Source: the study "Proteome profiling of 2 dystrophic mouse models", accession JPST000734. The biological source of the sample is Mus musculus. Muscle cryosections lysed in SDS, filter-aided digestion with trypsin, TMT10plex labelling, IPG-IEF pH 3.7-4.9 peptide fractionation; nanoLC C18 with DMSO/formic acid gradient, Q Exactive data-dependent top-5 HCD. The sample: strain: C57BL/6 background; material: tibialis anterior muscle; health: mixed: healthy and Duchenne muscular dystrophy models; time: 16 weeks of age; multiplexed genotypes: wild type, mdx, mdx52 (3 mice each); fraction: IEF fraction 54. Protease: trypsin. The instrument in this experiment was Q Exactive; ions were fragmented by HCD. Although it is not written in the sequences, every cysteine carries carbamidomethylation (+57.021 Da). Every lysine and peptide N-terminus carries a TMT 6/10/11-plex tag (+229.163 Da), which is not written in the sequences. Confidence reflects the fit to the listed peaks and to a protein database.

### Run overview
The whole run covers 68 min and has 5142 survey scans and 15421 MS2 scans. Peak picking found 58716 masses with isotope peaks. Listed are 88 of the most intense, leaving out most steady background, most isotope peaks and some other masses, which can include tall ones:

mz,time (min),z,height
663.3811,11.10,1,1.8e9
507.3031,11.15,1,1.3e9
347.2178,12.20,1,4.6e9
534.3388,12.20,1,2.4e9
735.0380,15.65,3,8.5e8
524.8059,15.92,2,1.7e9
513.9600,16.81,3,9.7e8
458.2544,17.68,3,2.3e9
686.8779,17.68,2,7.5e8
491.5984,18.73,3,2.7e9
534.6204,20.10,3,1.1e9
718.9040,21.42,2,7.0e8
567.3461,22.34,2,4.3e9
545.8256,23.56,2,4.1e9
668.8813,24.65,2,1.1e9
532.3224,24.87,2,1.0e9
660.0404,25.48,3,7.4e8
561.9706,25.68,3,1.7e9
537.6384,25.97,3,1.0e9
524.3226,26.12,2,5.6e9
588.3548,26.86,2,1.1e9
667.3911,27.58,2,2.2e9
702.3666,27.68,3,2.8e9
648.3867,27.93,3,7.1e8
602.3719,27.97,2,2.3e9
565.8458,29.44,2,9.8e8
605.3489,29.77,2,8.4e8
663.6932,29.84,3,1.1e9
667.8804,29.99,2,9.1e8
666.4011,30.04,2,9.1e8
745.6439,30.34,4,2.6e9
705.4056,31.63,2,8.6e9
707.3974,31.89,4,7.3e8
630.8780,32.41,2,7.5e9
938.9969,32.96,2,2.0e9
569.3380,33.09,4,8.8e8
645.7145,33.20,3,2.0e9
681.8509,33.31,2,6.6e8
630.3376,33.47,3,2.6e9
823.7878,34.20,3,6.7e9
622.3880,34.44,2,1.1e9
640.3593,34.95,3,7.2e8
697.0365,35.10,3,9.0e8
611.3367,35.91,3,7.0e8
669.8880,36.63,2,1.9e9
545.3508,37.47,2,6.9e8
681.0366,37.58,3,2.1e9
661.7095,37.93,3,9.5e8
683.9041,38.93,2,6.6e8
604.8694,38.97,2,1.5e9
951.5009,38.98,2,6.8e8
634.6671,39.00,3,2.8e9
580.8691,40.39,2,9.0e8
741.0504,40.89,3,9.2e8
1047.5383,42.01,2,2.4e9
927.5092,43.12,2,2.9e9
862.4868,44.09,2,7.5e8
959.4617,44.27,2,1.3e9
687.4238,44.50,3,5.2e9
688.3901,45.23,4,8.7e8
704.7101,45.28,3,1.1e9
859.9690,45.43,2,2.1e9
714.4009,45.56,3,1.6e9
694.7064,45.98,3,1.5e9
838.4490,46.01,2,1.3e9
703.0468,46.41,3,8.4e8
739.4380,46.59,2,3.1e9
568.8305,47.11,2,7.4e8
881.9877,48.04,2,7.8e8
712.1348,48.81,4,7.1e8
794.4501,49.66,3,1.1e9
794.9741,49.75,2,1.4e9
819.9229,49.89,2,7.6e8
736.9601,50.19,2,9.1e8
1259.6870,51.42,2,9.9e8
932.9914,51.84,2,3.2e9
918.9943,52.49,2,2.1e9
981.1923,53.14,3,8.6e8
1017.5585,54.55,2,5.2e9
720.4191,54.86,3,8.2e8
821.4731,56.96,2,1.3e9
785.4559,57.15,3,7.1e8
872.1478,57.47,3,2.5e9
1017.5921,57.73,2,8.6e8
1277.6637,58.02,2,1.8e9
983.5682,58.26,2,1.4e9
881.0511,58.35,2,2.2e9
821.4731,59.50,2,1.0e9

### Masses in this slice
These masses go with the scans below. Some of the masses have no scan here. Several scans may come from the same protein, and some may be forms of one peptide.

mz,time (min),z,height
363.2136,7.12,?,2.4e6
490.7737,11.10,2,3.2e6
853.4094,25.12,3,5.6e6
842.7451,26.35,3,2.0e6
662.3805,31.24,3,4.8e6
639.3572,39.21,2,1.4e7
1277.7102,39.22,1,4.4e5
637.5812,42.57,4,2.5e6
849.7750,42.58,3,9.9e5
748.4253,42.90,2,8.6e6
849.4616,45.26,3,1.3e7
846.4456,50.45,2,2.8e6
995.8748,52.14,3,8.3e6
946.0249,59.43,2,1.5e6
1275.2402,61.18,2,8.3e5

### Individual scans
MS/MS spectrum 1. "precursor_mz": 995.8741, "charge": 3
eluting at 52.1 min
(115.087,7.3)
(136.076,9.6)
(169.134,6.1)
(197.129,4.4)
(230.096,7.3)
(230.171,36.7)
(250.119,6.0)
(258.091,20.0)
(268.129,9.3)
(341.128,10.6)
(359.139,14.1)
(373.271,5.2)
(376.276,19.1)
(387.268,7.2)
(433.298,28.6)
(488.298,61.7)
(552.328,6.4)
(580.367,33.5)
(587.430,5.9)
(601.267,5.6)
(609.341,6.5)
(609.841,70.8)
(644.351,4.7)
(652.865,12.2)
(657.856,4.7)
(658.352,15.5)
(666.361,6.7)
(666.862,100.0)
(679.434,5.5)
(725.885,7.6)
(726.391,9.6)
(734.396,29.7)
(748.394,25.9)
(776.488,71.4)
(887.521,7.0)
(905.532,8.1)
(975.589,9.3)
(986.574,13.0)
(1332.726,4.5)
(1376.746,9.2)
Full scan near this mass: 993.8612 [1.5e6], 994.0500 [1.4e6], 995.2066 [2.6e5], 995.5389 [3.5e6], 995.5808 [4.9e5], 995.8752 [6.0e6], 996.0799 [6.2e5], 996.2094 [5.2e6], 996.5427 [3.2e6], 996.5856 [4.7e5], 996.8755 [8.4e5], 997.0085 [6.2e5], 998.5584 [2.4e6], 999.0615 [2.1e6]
Leading candidate: KSVSDQDNYIPCTLEPVFGK as its M+1 isotope, 0.99
Fragment matches:
(115.087,7.3) <?>
(136.076,9.6) <Y immonium>
(169.134,6.1) <int PV-CO>
(197.129,4.4) <int PV>
(230.096,7.3) <int PC-CO>
(230.171,36.7) <tag ion>
(250.119,6.0) <?>
(258.091,20.0) <int PC>
(268.129,9.3) <?>
(341.128,10.6) <int PCT-H2O>
(359.139,14.1) <int PCT>
(373.271,5.2) <?>
(376.276,19.1) <y1>
(387.268,7.2) <b3++>
(433.298,28.6) <y2>
(488.298,61.7) <b5++>
(552.328,6.4) <b6++>
(580.367,33.5) <y3>
(587.430,5.9) <b1>
(601.267,5.6) <int PCTLE>
(609.341,6.5) <?>
(609.841,70.8) <b7++>
(644.351,4.7) <?>
(652.865,12.2) <?>
(657.856,4.7) <b8-H2O++>
(658.352,15.5) <b8-NH3++>
(666.361,6.7) <?>
(666.862,100.0) <b8++>
(679.434,5.5) <y4>
(725.885,7.6) <?>
(726.391,9.6) <?>
(734.396,29.7) <?>
(748.394,25.9) <b9++>
(776.488,71.4) <y5>
(887.521,7.0) <y6-H2O>
(905.532,8.1) <y6>
(975.589,9.3) <b5>
(986.574,13.0) <?>
(1332.726,4.5) <b8>
(1376.746,9.2) <y10>

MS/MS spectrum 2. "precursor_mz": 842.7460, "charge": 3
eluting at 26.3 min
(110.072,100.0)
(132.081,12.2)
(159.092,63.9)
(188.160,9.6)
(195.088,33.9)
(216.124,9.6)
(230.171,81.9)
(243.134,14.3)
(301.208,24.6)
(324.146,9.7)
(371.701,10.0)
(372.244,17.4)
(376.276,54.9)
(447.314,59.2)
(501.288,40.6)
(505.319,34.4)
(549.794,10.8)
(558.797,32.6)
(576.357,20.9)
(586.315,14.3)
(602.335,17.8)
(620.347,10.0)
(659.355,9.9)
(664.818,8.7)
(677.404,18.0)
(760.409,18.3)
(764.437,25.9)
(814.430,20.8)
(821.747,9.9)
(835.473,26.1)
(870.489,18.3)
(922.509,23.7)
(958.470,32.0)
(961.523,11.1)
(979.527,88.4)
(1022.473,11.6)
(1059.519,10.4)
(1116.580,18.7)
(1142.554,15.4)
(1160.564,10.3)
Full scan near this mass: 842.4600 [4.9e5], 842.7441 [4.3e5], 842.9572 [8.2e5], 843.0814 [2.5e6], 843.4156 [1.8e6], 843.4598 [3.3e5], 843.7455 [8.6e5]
Leading candidate: AAETGTM[Oxidation]DTTWHGSASTEAK, 0.99
Fragment matches:
(110.072,100.0) <H immonium>
(132.081,12.2) <?>
(159.092,63.9) <W immonium>
(188.160,9.6) <?>
(195.088,33.9) <int HG>
(216.124,9.6) <?>
(230.171,81.9) <tag ion>
(243.134,14.3) <?>
(301.208,24.6) <b1>
(324.146,9.7) <int WH>
(371.701,10.0) <?>
(372.244,17.4) <b2>
(376.276,54.9) <y1>
(447.314,59.2) <y2>
(501.288,40.6) <b3>
(505.319,34.4) <?>
(549.794,10.8) <y9-H2O++>
(558.797,32.6) <y9++>
(576.357,20.9) <y3>
(586.315,14.3) <?>
(602.335,17.8) <b4>
(620.347,10.0) <?>
(659.355,9.9) <b5>
(664.818,8.7) <?>
(677.404,18.0) <y4>
(760.409,18.3) <b6>
(764.437,25.9) <y5>
(814.430,20.8) <?>
(821.747,9.9) <?>
(835.473,26.1) <y6>
(870.489,18.3) <?>
(922.509,23.7) <y7>
(958.470,32.0) <b8-CH4SO>
(961.523,11.1) <y8-H2O>
(979.527,88.4) <y8>
(1022.473,11.6) <b8>
(1059.519,10.4) <b9-CH4SO>
(1116.580,18.7) <y9>
(1142.554,15.4) <?>
(1160.564,10.3) <b10-CH4SO>

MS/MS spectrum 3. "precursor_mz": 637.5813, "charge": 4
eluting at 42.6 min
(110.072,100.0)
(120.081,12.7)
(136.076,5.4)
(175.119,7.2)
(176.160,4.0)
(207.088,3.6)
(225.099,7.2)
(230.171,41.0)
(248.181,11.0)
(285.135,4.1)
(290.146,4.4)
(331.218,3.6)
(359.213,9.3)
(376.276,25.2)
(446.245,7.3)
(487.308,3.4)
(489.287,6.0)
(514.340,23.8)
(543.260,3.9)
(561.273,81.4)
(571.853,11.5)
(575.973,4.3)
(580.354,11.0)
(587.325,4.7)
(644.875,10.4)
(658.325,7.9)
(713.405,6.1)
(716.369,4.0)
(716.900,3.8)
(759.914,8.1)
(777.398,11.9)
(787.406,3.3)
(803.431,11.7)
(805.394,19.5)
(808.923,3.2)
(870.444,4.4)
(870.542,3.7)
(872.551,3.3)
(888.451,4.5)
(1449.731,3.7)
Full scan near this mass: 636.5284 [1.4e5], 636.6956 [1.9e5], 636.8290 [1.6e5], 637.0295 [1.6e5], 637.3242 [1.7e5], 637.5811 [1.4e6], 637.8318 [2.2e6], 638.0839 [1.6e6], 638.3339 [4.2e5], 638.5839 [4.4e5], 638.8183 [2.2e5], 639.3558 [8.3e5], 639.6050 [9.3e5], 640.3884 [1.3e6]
Leading candidate: ESDPFHSSSSDDFFKK, 0.99
Fragment matches:
(110.072,100.0) <H immonium>
(120.081,12.7) <F immonium>
(136.076,5.4) <?>
(175.119,7.2) <?>
(176.160,4.0) <?>
(207.088,3.6) <int HS-H2O>
(225.099,7.2) <int HS>
(230.171,41.0) <tag ion>
(248.181,11.0) <?>
(285.135,4.1) <int FH>
(290.146,4.4) <?>
(331.218,3.6) <a1>
(359.213,9.3) <b1>
(376.276,25.2) <y1>
(446.245,7.3) <b2>
(487.308,3.4) <?>
(489.287,6.0) <?>
(514.340,23.8) <y4++>
(543.260,3.9) <b3-H2O>
(561.273,81.4) <b3>
(571.853,11.5) <y5++>
(575.973,4.3) <?>
(580.354,11.0) <?>
(587.325,4.7) <?>
(644.875,10.4) <?>
(658.325,7.9) <b4>
(713.405,6.1) <?>
(716.369,4.0) <?>
(716.900,3.8) <?>
(759.914,8.1) <y9++>
(777.398,11.9) <a5>
(787.406,3.3) <?>
(803.431,11.7) <y10++>
(805.394,19.5) <b5>
(808.923,3.2) <?>
(870.444,4.4) <?>
(870.542,3.7) <?>
(872.551,3.3) <?>
(888.451,4.5) <?>
(1449.731,3.7) <?>

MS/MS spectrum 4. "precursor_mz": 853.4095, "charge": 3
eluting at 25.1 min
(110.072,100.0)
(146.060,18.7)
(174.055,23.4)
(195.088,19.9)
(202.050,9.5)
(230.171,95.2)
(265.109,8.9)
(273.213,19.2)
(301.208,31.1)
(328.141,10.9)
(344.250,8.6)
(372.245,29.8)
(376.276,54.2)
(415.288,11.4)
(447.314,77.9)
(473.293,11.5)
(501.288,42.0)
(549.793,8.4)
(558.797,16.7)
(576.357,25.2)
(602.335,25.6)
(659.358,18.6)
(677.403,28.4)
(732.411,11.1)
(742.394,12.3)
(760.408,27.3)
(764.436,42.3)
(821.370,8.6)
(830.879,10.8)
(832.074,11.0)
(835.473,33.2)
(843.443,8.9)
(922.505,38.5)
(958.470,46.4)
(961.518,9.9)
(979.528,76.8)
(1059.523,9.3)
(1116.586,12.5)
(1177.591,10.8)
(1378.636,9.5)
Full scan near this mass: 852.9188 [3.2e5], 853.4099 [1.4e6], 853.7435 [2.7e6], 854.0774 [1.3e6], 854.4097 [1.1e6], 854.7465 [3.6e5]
Against scan 2, the neutral mass is about 31.99 Da heavier. Shared peaks include that scan's y3, y4, y5, y6, y7, y8, y9 and y9++.
Leading candidate: AAETGTM[Oxidation]DTTW[Dioxidation]HGSASTEAK, 0.85
Fragment matches:
(110.072,100.0) <H immonium>
(146.060,18.7) <?>
(174.055,23.4) <?>
(195.088,19.9) <int HG>
(202.050,9.5) <?>
(230.171,95.2) <tag ion>
(265.109,8.9) <?>
(273.213,19.2) <a1>
(301.208,31.1) <b1>
(328.141,10.9) <?>
(344.250,8.6) <a2>
(372.245,29.8) <b2>
(376.276,54.2) <y1>
(415.288,11.4) <?>
(447.314,77.9) <y2>
(473.293,11.5) <a3>
(501.288,42.0) <b3>
(549.793,8.4) <y9-H2O++>
(558.797,16.7) <y9++>
(576.357,25.2) <y3>
(602.335,25.6) <b4>
(659.358,18.6) <b5>
(677.403,28.4) <y4>
(732.411,11.1) <a6>
(742.394,12.3) <b6-H2O>
(760.408,27.3) <b6>
(764.436,42.3) <y5>
(821.370,8.6) <?>
(830.879,10.8) <?>
(832.074,11.0) <precursor-CH4SO+++>
(835.473,33.2) <y6>
(843.443,8.9) <b7-CH4SO>
(922.505,38.5) <y7>
(958.470,46.4) <b8-CH4SO>
(961.518,9.9) <y8-H2O>
(979.528,76.8) <y8>
(1059.523,9.3) <b9-CH4SO>
(1116.586,12.5) <y9>
(1177.591,10.8) <?>
(1378.636,9.5) <b11-CH4SO>

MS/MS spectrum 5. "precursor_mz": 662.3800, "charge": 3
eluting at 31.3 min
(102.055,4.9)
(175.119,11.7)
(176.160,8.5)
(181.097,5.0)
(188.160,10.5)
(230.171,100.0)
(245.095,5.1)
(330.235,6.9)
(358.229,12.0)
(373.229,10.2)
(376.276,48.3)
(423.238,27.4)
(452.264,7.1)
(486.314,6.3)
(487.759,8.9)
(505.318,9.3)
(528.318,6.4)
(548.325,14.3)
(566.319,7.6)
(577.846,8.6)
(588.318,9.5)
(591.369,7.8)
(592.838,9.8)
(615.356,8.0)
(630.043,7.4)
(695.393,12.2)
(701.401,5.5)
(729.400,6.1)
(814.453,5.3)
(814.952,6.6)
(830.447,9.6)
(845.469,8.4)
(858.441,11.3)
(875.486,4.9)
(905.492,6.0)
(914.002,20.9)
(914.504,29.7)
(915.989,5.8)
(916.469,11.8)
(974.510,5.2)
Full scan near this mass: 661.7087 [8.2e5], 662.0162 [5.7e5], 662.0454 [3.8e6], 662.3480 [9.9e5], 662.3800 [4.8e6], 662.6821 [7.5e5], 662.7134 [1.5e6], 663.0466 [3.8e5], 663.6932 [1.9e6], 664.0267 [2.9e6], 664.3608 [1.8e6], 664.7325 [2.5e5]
Leading candidate: QTELEYKEEK as its M+1 isotope, 0.99
Fragment matches:
(102.055,4.9) <E immonium>
(175.119,11.7) <?>
(176.160,8.5) <?>
(181.097,5.0) <?>
(188.160,10.5) <?>
(230.171,100.0) <tag ion>
(245.095,5.1) <?>
(330.235,6.9) <a1>
(358.229,12.0) <b1>
(373.229,10.2) <?>
(376.276,48.3) <y1>
(423.238,27.4) <?>
(452.264,7.1) <?>
(486.314,6.3) <?>
(487.759,8.9) <?>
(505.318,9.3) <y2>
(528.318,6.4) <?>
(548.325,14.3) <?>
(566.319,7.6) <?>
(577.846,8.6) <y5++>
(588.318,9.5) <b3>
(591.369,7.8) <?>
(592.838,9.8) <?>
(615.356,8.0) <?>
(630.043,7.4) <?>
(695.393,12.2) <?>
(701.401,5.5) <b4>
(729.400,6.1) <?>
(814.453,5.3) <?>
(814.952,6.6) <?>
(830.447,9.6) <b5>
(845.469,8.4) <?>
(858.441,11.3) <?>
(875.486,4.9) <?>
(905.492,6.0) <?>
(914.002,20.9) <?>
(914.504,29.7) <?>
(915.989,5.8) <?>
(916.469,11.8) <?>
(974.510,5.2) <?>

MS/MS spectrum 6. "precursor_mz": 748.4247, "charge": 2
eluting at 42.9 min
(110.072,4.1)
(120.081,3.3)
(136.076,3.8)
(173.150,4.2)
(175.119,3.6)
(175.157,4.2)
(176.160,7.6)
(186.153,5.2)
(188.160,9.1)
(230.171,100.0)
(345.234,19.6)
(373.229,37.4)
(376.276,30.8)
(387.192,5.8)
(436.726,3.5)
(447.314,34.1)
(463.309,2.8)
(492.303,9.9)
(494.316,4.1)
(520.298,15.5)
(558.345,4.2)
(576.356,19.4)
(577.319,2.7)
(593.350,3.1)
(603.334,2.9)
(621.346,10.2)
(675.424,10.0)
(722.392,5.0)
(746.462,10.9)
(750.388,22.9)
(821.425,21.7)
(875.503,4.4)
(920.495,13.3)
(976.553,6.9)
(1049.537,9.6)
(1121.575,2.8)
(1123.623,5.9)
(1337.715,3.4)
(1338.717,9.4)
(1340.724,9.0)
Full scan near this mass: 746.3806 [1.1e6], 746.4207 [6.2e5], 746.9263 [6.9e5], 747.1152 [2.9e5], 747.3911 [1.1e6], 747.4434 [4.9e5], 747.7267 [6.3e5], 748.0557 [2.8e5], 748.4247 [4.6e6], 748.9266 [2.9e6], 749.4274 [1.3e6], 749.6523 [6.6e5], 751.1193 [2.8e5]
Leading candidate: E[Methyl]FTEAVEAK, 0.90
Fragment matches:
(110.072,4.1) <?>
(120.081,3.3) <F immonium>
(136.076,3.8) <?>
(173.150,4.2) <?>
(175.119,3.6) <?>
(175.157,4.2) <?>
(176.160,7.6) <?>
(186.153,5.2) <?>
(188.160,9.1) <?>
(230.171,100.0) <tag ion>
(345.234,19.6) <a1>
(373.229,37.4) <b1>
(376.276,30.8) <y1>
(387.192,5.8) <?>
(436.726,3.5) <?>
(447.314,34.1) <y2>
(463.309,2.8) <?>
(492.303,9.9) <a2>
(494.316,4.1) <?>
(520.298,15.5) <b2>
(558.345,4.2) <y3-H2O>
(576.356,19.4) <y3>
(577.319,2.7) <?>
(593.350,3.1) <a3>
(603.334,2.9) <b3-H2O>
(621.346,10.2) <b3>
(675.424,10.0) <y4>
(722.392,5.0) <a4>
(746.462,10.9) <y5>
(750.388,22.9) <b4>
(821.425,21.7) <b5>
(875.503,4.4) <y6>
(920.495,13.3) <b6>
(976.553,6.9) <y7>
(1049.537,9.6) <b7>
(1121.575,2.8) <?>
(1123.623,5.9) <y8>
(1337.715,3.4) <?>
(1338.717,9.4) <?>
(1340.724,9.0) <?>

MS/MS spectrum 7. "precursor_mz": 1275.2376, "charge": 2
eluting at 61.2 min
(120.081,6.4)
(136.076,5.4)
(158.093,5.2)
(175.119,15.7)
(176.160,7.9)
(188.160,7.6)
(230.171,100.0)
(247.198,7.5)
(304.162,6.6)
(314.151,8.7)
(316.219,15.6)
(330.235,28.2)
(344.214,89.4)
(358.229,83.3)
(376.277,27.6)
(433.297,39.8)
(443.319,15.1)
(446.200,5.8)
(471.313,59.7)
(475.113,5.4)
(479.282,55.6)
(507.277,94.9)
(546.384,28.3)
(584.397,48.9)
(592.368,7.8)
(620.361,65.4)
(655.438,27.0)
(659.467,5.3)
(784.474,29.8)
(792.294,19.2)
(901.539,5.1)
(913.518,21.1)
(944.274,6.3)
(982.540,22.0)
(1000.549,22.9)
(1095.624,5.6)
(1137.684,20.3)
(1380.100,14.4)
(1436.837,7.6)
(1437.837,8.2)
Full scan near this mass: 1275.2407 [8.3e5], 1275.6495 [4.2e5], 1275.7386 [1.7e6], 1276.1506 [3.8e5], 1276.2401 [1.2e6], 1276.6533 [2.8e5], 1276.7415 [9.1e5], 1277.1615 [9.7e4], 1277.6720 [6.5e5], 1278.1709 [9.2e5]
Leading candidate: QLLAEESLPTTPFSFILGK, 0.99
Fragment matches:
(120.081,6.4) <F immonium>
(136.076,5.4) <?>
(158.093,5.2) <?>
(175.119,15.7) <?>
(176.160,7.9) <?>
(188.160,7.6) <?>
(230.171,100.0) <tag ion>
(247.198,7.5) <?>
(304.162,6.6) <?>
(314.151,8.7) <?>
(316.219,15.6) <?>
(330.235,28.2) <a1>
(344.214,89.4) <?>
(358.229,83.3) <b1>
(376.277,27.6) <y1>
(433.297,39.8) <y2>
(443.319,15.1) <a2>
(446.200,5.8) <?>
(471.313,59.7) <b2>
(475.113,5.4) <?>
(479.282,55.6) <?>
(507.277,94.9) <?>
(546.384,28.3) <y3>
(584.397,48.9) <b3>
(592.368,7.8) <?>
(620.361,65.4) <?>
(655.438,27.0) <b4>
(659.467,5.3) <y4>
(784.474,29.8) <b5>
(792.294,19.2) <?>
(901.539,5.1) <?>
(913.518,21.1) <b6>
(944.274,6.3) <?>
(982.540,22.0) <b7-H2O>
(1000.549,22.9) <b7>
(1095.624,5.6) <b8-H2O>
(1137.684,20.3) <y8>
(1380.100,14.4) <?>
(1436.837,7.6) <y11>
(1437.837,8.2) <y11 isotope>

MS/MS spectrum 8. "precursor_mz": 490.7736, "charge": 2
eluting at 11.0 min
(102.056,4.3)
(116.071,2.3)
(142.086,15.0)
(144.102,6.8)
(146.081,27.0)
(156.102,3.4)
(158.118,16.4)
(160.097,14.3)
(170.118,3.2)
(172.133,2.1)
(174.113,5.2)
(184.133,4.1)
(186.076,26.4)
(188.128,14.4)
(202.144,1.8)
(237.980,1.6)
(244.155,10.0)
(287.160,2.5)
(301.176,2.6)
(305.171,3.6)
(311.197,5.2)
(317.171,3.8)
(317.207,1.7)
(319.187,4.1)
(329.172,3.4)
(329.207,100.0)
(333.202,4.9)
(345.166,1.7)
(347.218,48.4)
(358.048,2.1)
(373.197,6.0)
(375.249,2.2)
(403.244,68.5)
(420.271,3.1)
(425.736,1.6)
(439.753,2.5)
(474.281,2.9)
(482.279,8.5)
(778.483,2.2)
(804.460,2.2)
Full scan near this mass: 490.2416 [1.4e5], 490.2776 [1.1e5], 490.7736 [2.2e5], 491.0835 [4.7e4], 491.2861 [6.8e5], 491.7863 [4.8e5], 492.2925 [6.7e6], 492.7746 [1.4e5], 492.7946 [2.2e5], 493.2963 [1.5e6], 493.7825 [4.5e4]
Leading candidate: no confident match

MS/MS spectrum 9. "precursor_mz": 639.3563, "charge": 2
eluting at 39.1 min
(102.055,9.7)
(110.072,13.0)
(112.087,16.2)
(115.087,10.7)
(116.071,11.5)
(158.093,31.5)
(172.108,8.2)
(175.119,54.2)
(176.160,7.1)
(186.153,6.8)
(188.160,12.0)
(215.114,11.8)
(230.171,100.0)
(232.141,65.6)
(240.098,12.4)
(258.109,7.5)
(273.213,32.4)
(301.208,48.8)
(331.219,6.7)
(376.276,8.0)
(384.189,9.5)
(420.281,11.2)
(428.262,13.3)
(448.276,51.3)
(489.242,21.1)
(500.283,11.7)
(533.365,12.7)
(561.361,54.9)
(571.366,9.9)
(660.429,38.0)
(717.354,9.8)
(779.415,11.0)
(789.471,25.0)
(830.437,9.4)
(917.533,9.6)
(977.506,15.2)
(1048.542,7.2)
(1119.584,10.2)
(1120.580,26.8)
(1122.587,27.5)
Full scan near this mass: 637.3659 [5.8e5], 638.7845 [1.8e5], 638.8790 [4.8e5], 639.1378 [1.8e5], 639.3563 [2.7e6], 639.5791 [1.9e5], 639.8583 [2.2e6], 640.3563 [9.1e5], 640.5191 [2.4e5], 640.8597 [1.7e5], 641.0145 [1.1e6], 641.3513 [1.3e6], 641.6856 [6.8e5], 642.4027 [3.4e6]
Leading candidate: AFLVEQEGR, 0.99
Fragment matches:
(102.055,9.7) <E immonium>
(110.072,13.0) <?>
(112.087,16.2) <R-NH3 immonium>
(115.087,10.7) <?>
(116.071,11.5) <?>
(158.093,31.5) <y1-NH3>
(172.108,8.2) <?>
(175.119,54.2) <y1>
(176.160,7.1) <?>
(186.153,6.8) <?>
(188.160,12.0) <?>
(215.114,11.8) <y2-NH3>
(230.171,100.0) <tag ion>
(232.141,65.6) <y2>
(240.098,12.4) <int EQ-H2O>
(258.109,7.5) <int EQ>
(273.213,32.4) <a1>
(301.208,48.8) <b1>
(331.219,6.7) <?>
(376.276,8.0) <?>
(384.189,9.5) <?>
(420.281,11.2) <a2>
(428.262,13.3) <?>
(448.276,51.3) <b2>
(489.242,21.1) <y4>
(500.283,11.7) <?>
(533.365,12.7) <a3>
(561.361,54.9) <b3>
(571.366,9.9) <?>
(660.429,38.0) <b4>
(717.354,9.8) <y6>
(779.415,11.0) <?>
(789.471,25.0) <b5>
(830.437,9.4) <y7>
(917.533,9.6) <b6>
(977.506,15.2) <y8>
(1048.542,7.2) <?>
(1119.584,10.2) <?>
(1120.580,26.8) <?>
(1122.587,27.5) <?>

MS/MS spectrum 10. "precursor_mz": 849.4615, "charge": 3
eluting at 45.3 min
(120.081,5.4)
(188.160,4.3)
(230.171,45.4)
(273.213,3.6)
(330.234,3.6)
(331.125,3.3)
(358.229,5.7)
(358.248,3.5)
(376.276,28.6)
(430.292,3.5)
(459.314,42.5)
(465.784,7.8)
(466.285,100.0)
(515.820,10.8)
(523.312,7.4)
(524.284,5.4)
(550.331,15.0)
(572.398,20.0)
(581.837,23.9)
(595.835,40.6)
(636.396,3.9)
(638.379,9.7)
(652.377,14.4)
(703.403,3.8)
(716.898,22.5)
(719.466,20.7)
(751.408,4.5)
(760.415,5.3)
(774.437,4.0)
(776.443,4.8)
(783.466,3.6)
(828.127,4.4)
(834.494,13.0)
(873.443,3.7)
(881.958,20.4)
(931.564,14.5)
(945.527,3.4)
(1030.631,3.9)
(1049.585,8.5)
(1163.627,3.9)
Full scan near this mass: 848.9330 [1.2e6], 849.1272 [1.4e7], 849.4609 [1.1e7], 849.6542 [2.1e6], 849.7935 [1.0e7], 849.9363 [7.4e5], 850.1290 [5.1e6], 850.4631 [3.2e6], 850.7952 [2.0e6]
Leading candidate: QKTDVCLESQDFLM[Oxidation]K as its M+1 isotope, 0.99
Fragment matches:
(120.081,5.4) <F immonium>
(188.160,4.3) <?>
(230.171,45.4) <tag ion>
(273.213,3.6) <?>
(330.234,3.6) <a1>
(331.125,3.3) <int SQD>
(358.229,5.7) <b1>
(358.248,3.5) <b2++>
(376.276,28.6) <y1>
(430.292,3.5) <?>
(459.314,42.5) <y2-CH4SO>
(465.784,7.8) <?>
(466.285,100.0) <b4++>
(515.820,10.8) <b5++>
(523.312,7.4) <y2>
(524.284,5.4) <?>
(550.331,15.0) <?>
(572.398,20.0) <y3-CH4SO>
(581.837,23.9) <?>
(595.835,40.6) <b6++>
(636.396,3.9) <y3>
(638.379,9.7) <?>
(652.377,14.4) <b7++>
(703.403,3.8) <?>
(716.898,22.5) <b8++>
(719.466,20.7) <y4-CH4SO>
(751.408,4.5) <b9-H2O++>
(760.415,5.3) <b9++>
(774.437,4.0) <?>
(776.443,4.8) <?>
(783.466,3.6) <y4>
(828.127,4.4) <?>
(834.494,13.0) <y5-CH4SO>
(873.443,3.7) <b11-NH3++>
(881.958,20.4) <b11++>
(931.564,14.5) <b4>
(945.527,3.4) <?>
(1030.631,3.9) <b5>
(1049.585,8.5) <y7-CH4SO>
(1163.627,3.9) <?>

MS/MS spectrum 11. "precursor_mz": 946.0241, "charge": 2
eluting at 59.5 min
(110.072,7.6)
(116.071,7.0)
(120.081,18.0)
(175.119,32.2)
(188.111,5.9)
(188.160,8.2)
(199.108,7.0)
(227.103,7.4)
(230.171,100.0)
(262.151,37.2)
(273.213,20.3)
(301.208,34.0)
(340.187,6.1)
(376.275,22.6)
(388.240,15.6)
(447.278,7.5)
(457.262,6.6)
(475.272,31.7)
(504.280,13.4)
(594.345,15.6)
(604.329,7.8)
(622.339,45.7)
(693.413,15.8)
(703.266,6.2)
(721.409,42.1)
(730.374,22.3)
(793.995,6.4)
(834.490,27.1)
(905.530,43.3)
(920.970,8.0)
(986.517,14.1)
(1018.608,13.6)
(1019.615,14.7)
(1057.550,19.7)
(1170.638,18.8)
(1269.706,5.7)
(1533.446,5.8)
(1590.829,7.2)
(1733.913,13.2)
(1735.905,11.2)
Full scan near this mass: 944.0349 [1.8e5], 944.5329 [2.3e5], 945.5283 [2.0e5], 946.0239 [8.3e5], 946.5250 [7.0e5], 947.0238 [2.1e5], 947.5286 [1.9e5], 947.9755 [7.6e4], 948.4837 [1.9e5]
Leading candidate: ASSFVLALE[Methyl]PELESR, 0.90
Fragment matches:
(110.072,7.6) <?>
(116.071,7.0) <?>
(120.081,18.0) <F immonium>
(175.119,32.2) <y1>
(188.111,5.9) <?>
(188.160,8.2) <?>
(199.108,7.0) <int PE-CO>
(227.103,7.4) <int PE>
(230.171,100.0) <tag ion>
(262.151,37.2) <y2>
(273.213,20.3) <a1>
(301.208,34.0) <b1>
(340.187,6.1) <int PEL>
(376.275,22.6) <?>
(388.240,15.6) <b2>
(447.278,7.5) <a3>
(457.262,6.6) <b3-H2O>
(475.272,31.7) <b3>
(504.280,13.4) <y4>
(594.345,15.6) <a4>
(604.329,7.8) <b4-H2O>
(622.339,45.7) <b4>
(693.413,15.8) <a5>
(703.266,6.2) <?>
(721.409,42.1) <b5>
(730.374,22.3) <y6>
(793.995,6.4) <?>
(834.490,27.1) <b6>
(905.530,43.3) <b7>
(920.970,8.0) <?>
(986.517,14.1) <y8>
(1018.608,13.6) <b8>
(1019.615,14.7) <b8 isotope>
(1057.550,19.7) <y9>
(1170.638,18.8) <y10>
(1269.706,5.7) <y11>
(1533.446,5.8) <?>
(1590.829,7.2) <y14>
(1733.913,13.2) <?>
(1735.905,11.2) <?>

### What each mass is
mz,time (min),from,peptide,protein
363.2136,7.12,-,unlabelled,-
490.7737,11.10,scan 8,unlabelled,-
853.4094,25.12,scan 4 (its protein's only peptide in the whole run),AAETGTM[Oxidation]DTTW[Dioxidation]HGSASTEAK,Prune2 (rests on one peptide)
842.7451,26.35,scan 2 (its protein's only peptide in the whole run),AAETGTM[Oxidation]DTTWHGSASTEAK,Prune2 (rests on one peptide)
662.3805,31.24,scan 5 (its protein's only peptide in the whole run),QTELEYKEEK as its M+1 isotope,Prune2 (rests on one peptide)
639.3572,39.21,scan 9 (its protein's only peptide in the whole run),AFLVEQEGR,Trim7 (rests on one peptide)
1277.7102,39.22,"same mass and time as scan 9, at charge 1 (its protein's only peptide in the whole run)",AFLVEQEGR,Trim7 (rests on one peptide)
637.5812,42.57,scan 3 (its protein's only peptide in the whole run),ESDPFHSSSSDDFFKK,Eps15l1 (rests on one peptide)
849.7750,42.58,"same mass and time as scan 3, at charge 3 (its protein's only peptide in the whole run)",ESDPFHSSSSDDFFKK,Eps15l1 (rests on one peptide)
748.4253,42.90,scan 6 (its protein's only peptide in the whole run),E[Methyl]FTEAVEAK,Phb1 (rests on one peptide)
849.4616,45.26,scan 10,QKTDVCLESQDFLM[Oxidation]K as its M+1 isotope,Xirp2
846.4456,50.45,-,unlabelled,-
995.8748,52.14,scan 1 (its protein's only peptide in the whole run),KSVSDQDNYIPCTLEPVFGK as its M+1 isotope,Dysf (rests on one peptide)
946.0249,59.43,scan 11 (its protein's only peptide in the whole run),ASSFVLALE[Methyl]PELESR,Rpn1 (rests on one peptide)
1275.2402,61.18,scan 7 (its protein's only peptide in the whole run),QLLAEESLPTTPFSFILGK,Wdr75 (rests on one peptide)

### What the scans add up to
- Scans 2, 4 and 5: 2 peptides of Protein prune homolog 2 (Prune2, Q52KR3). These scans cover residues 1774-1793 and 2507-2516 of its 3084 residues.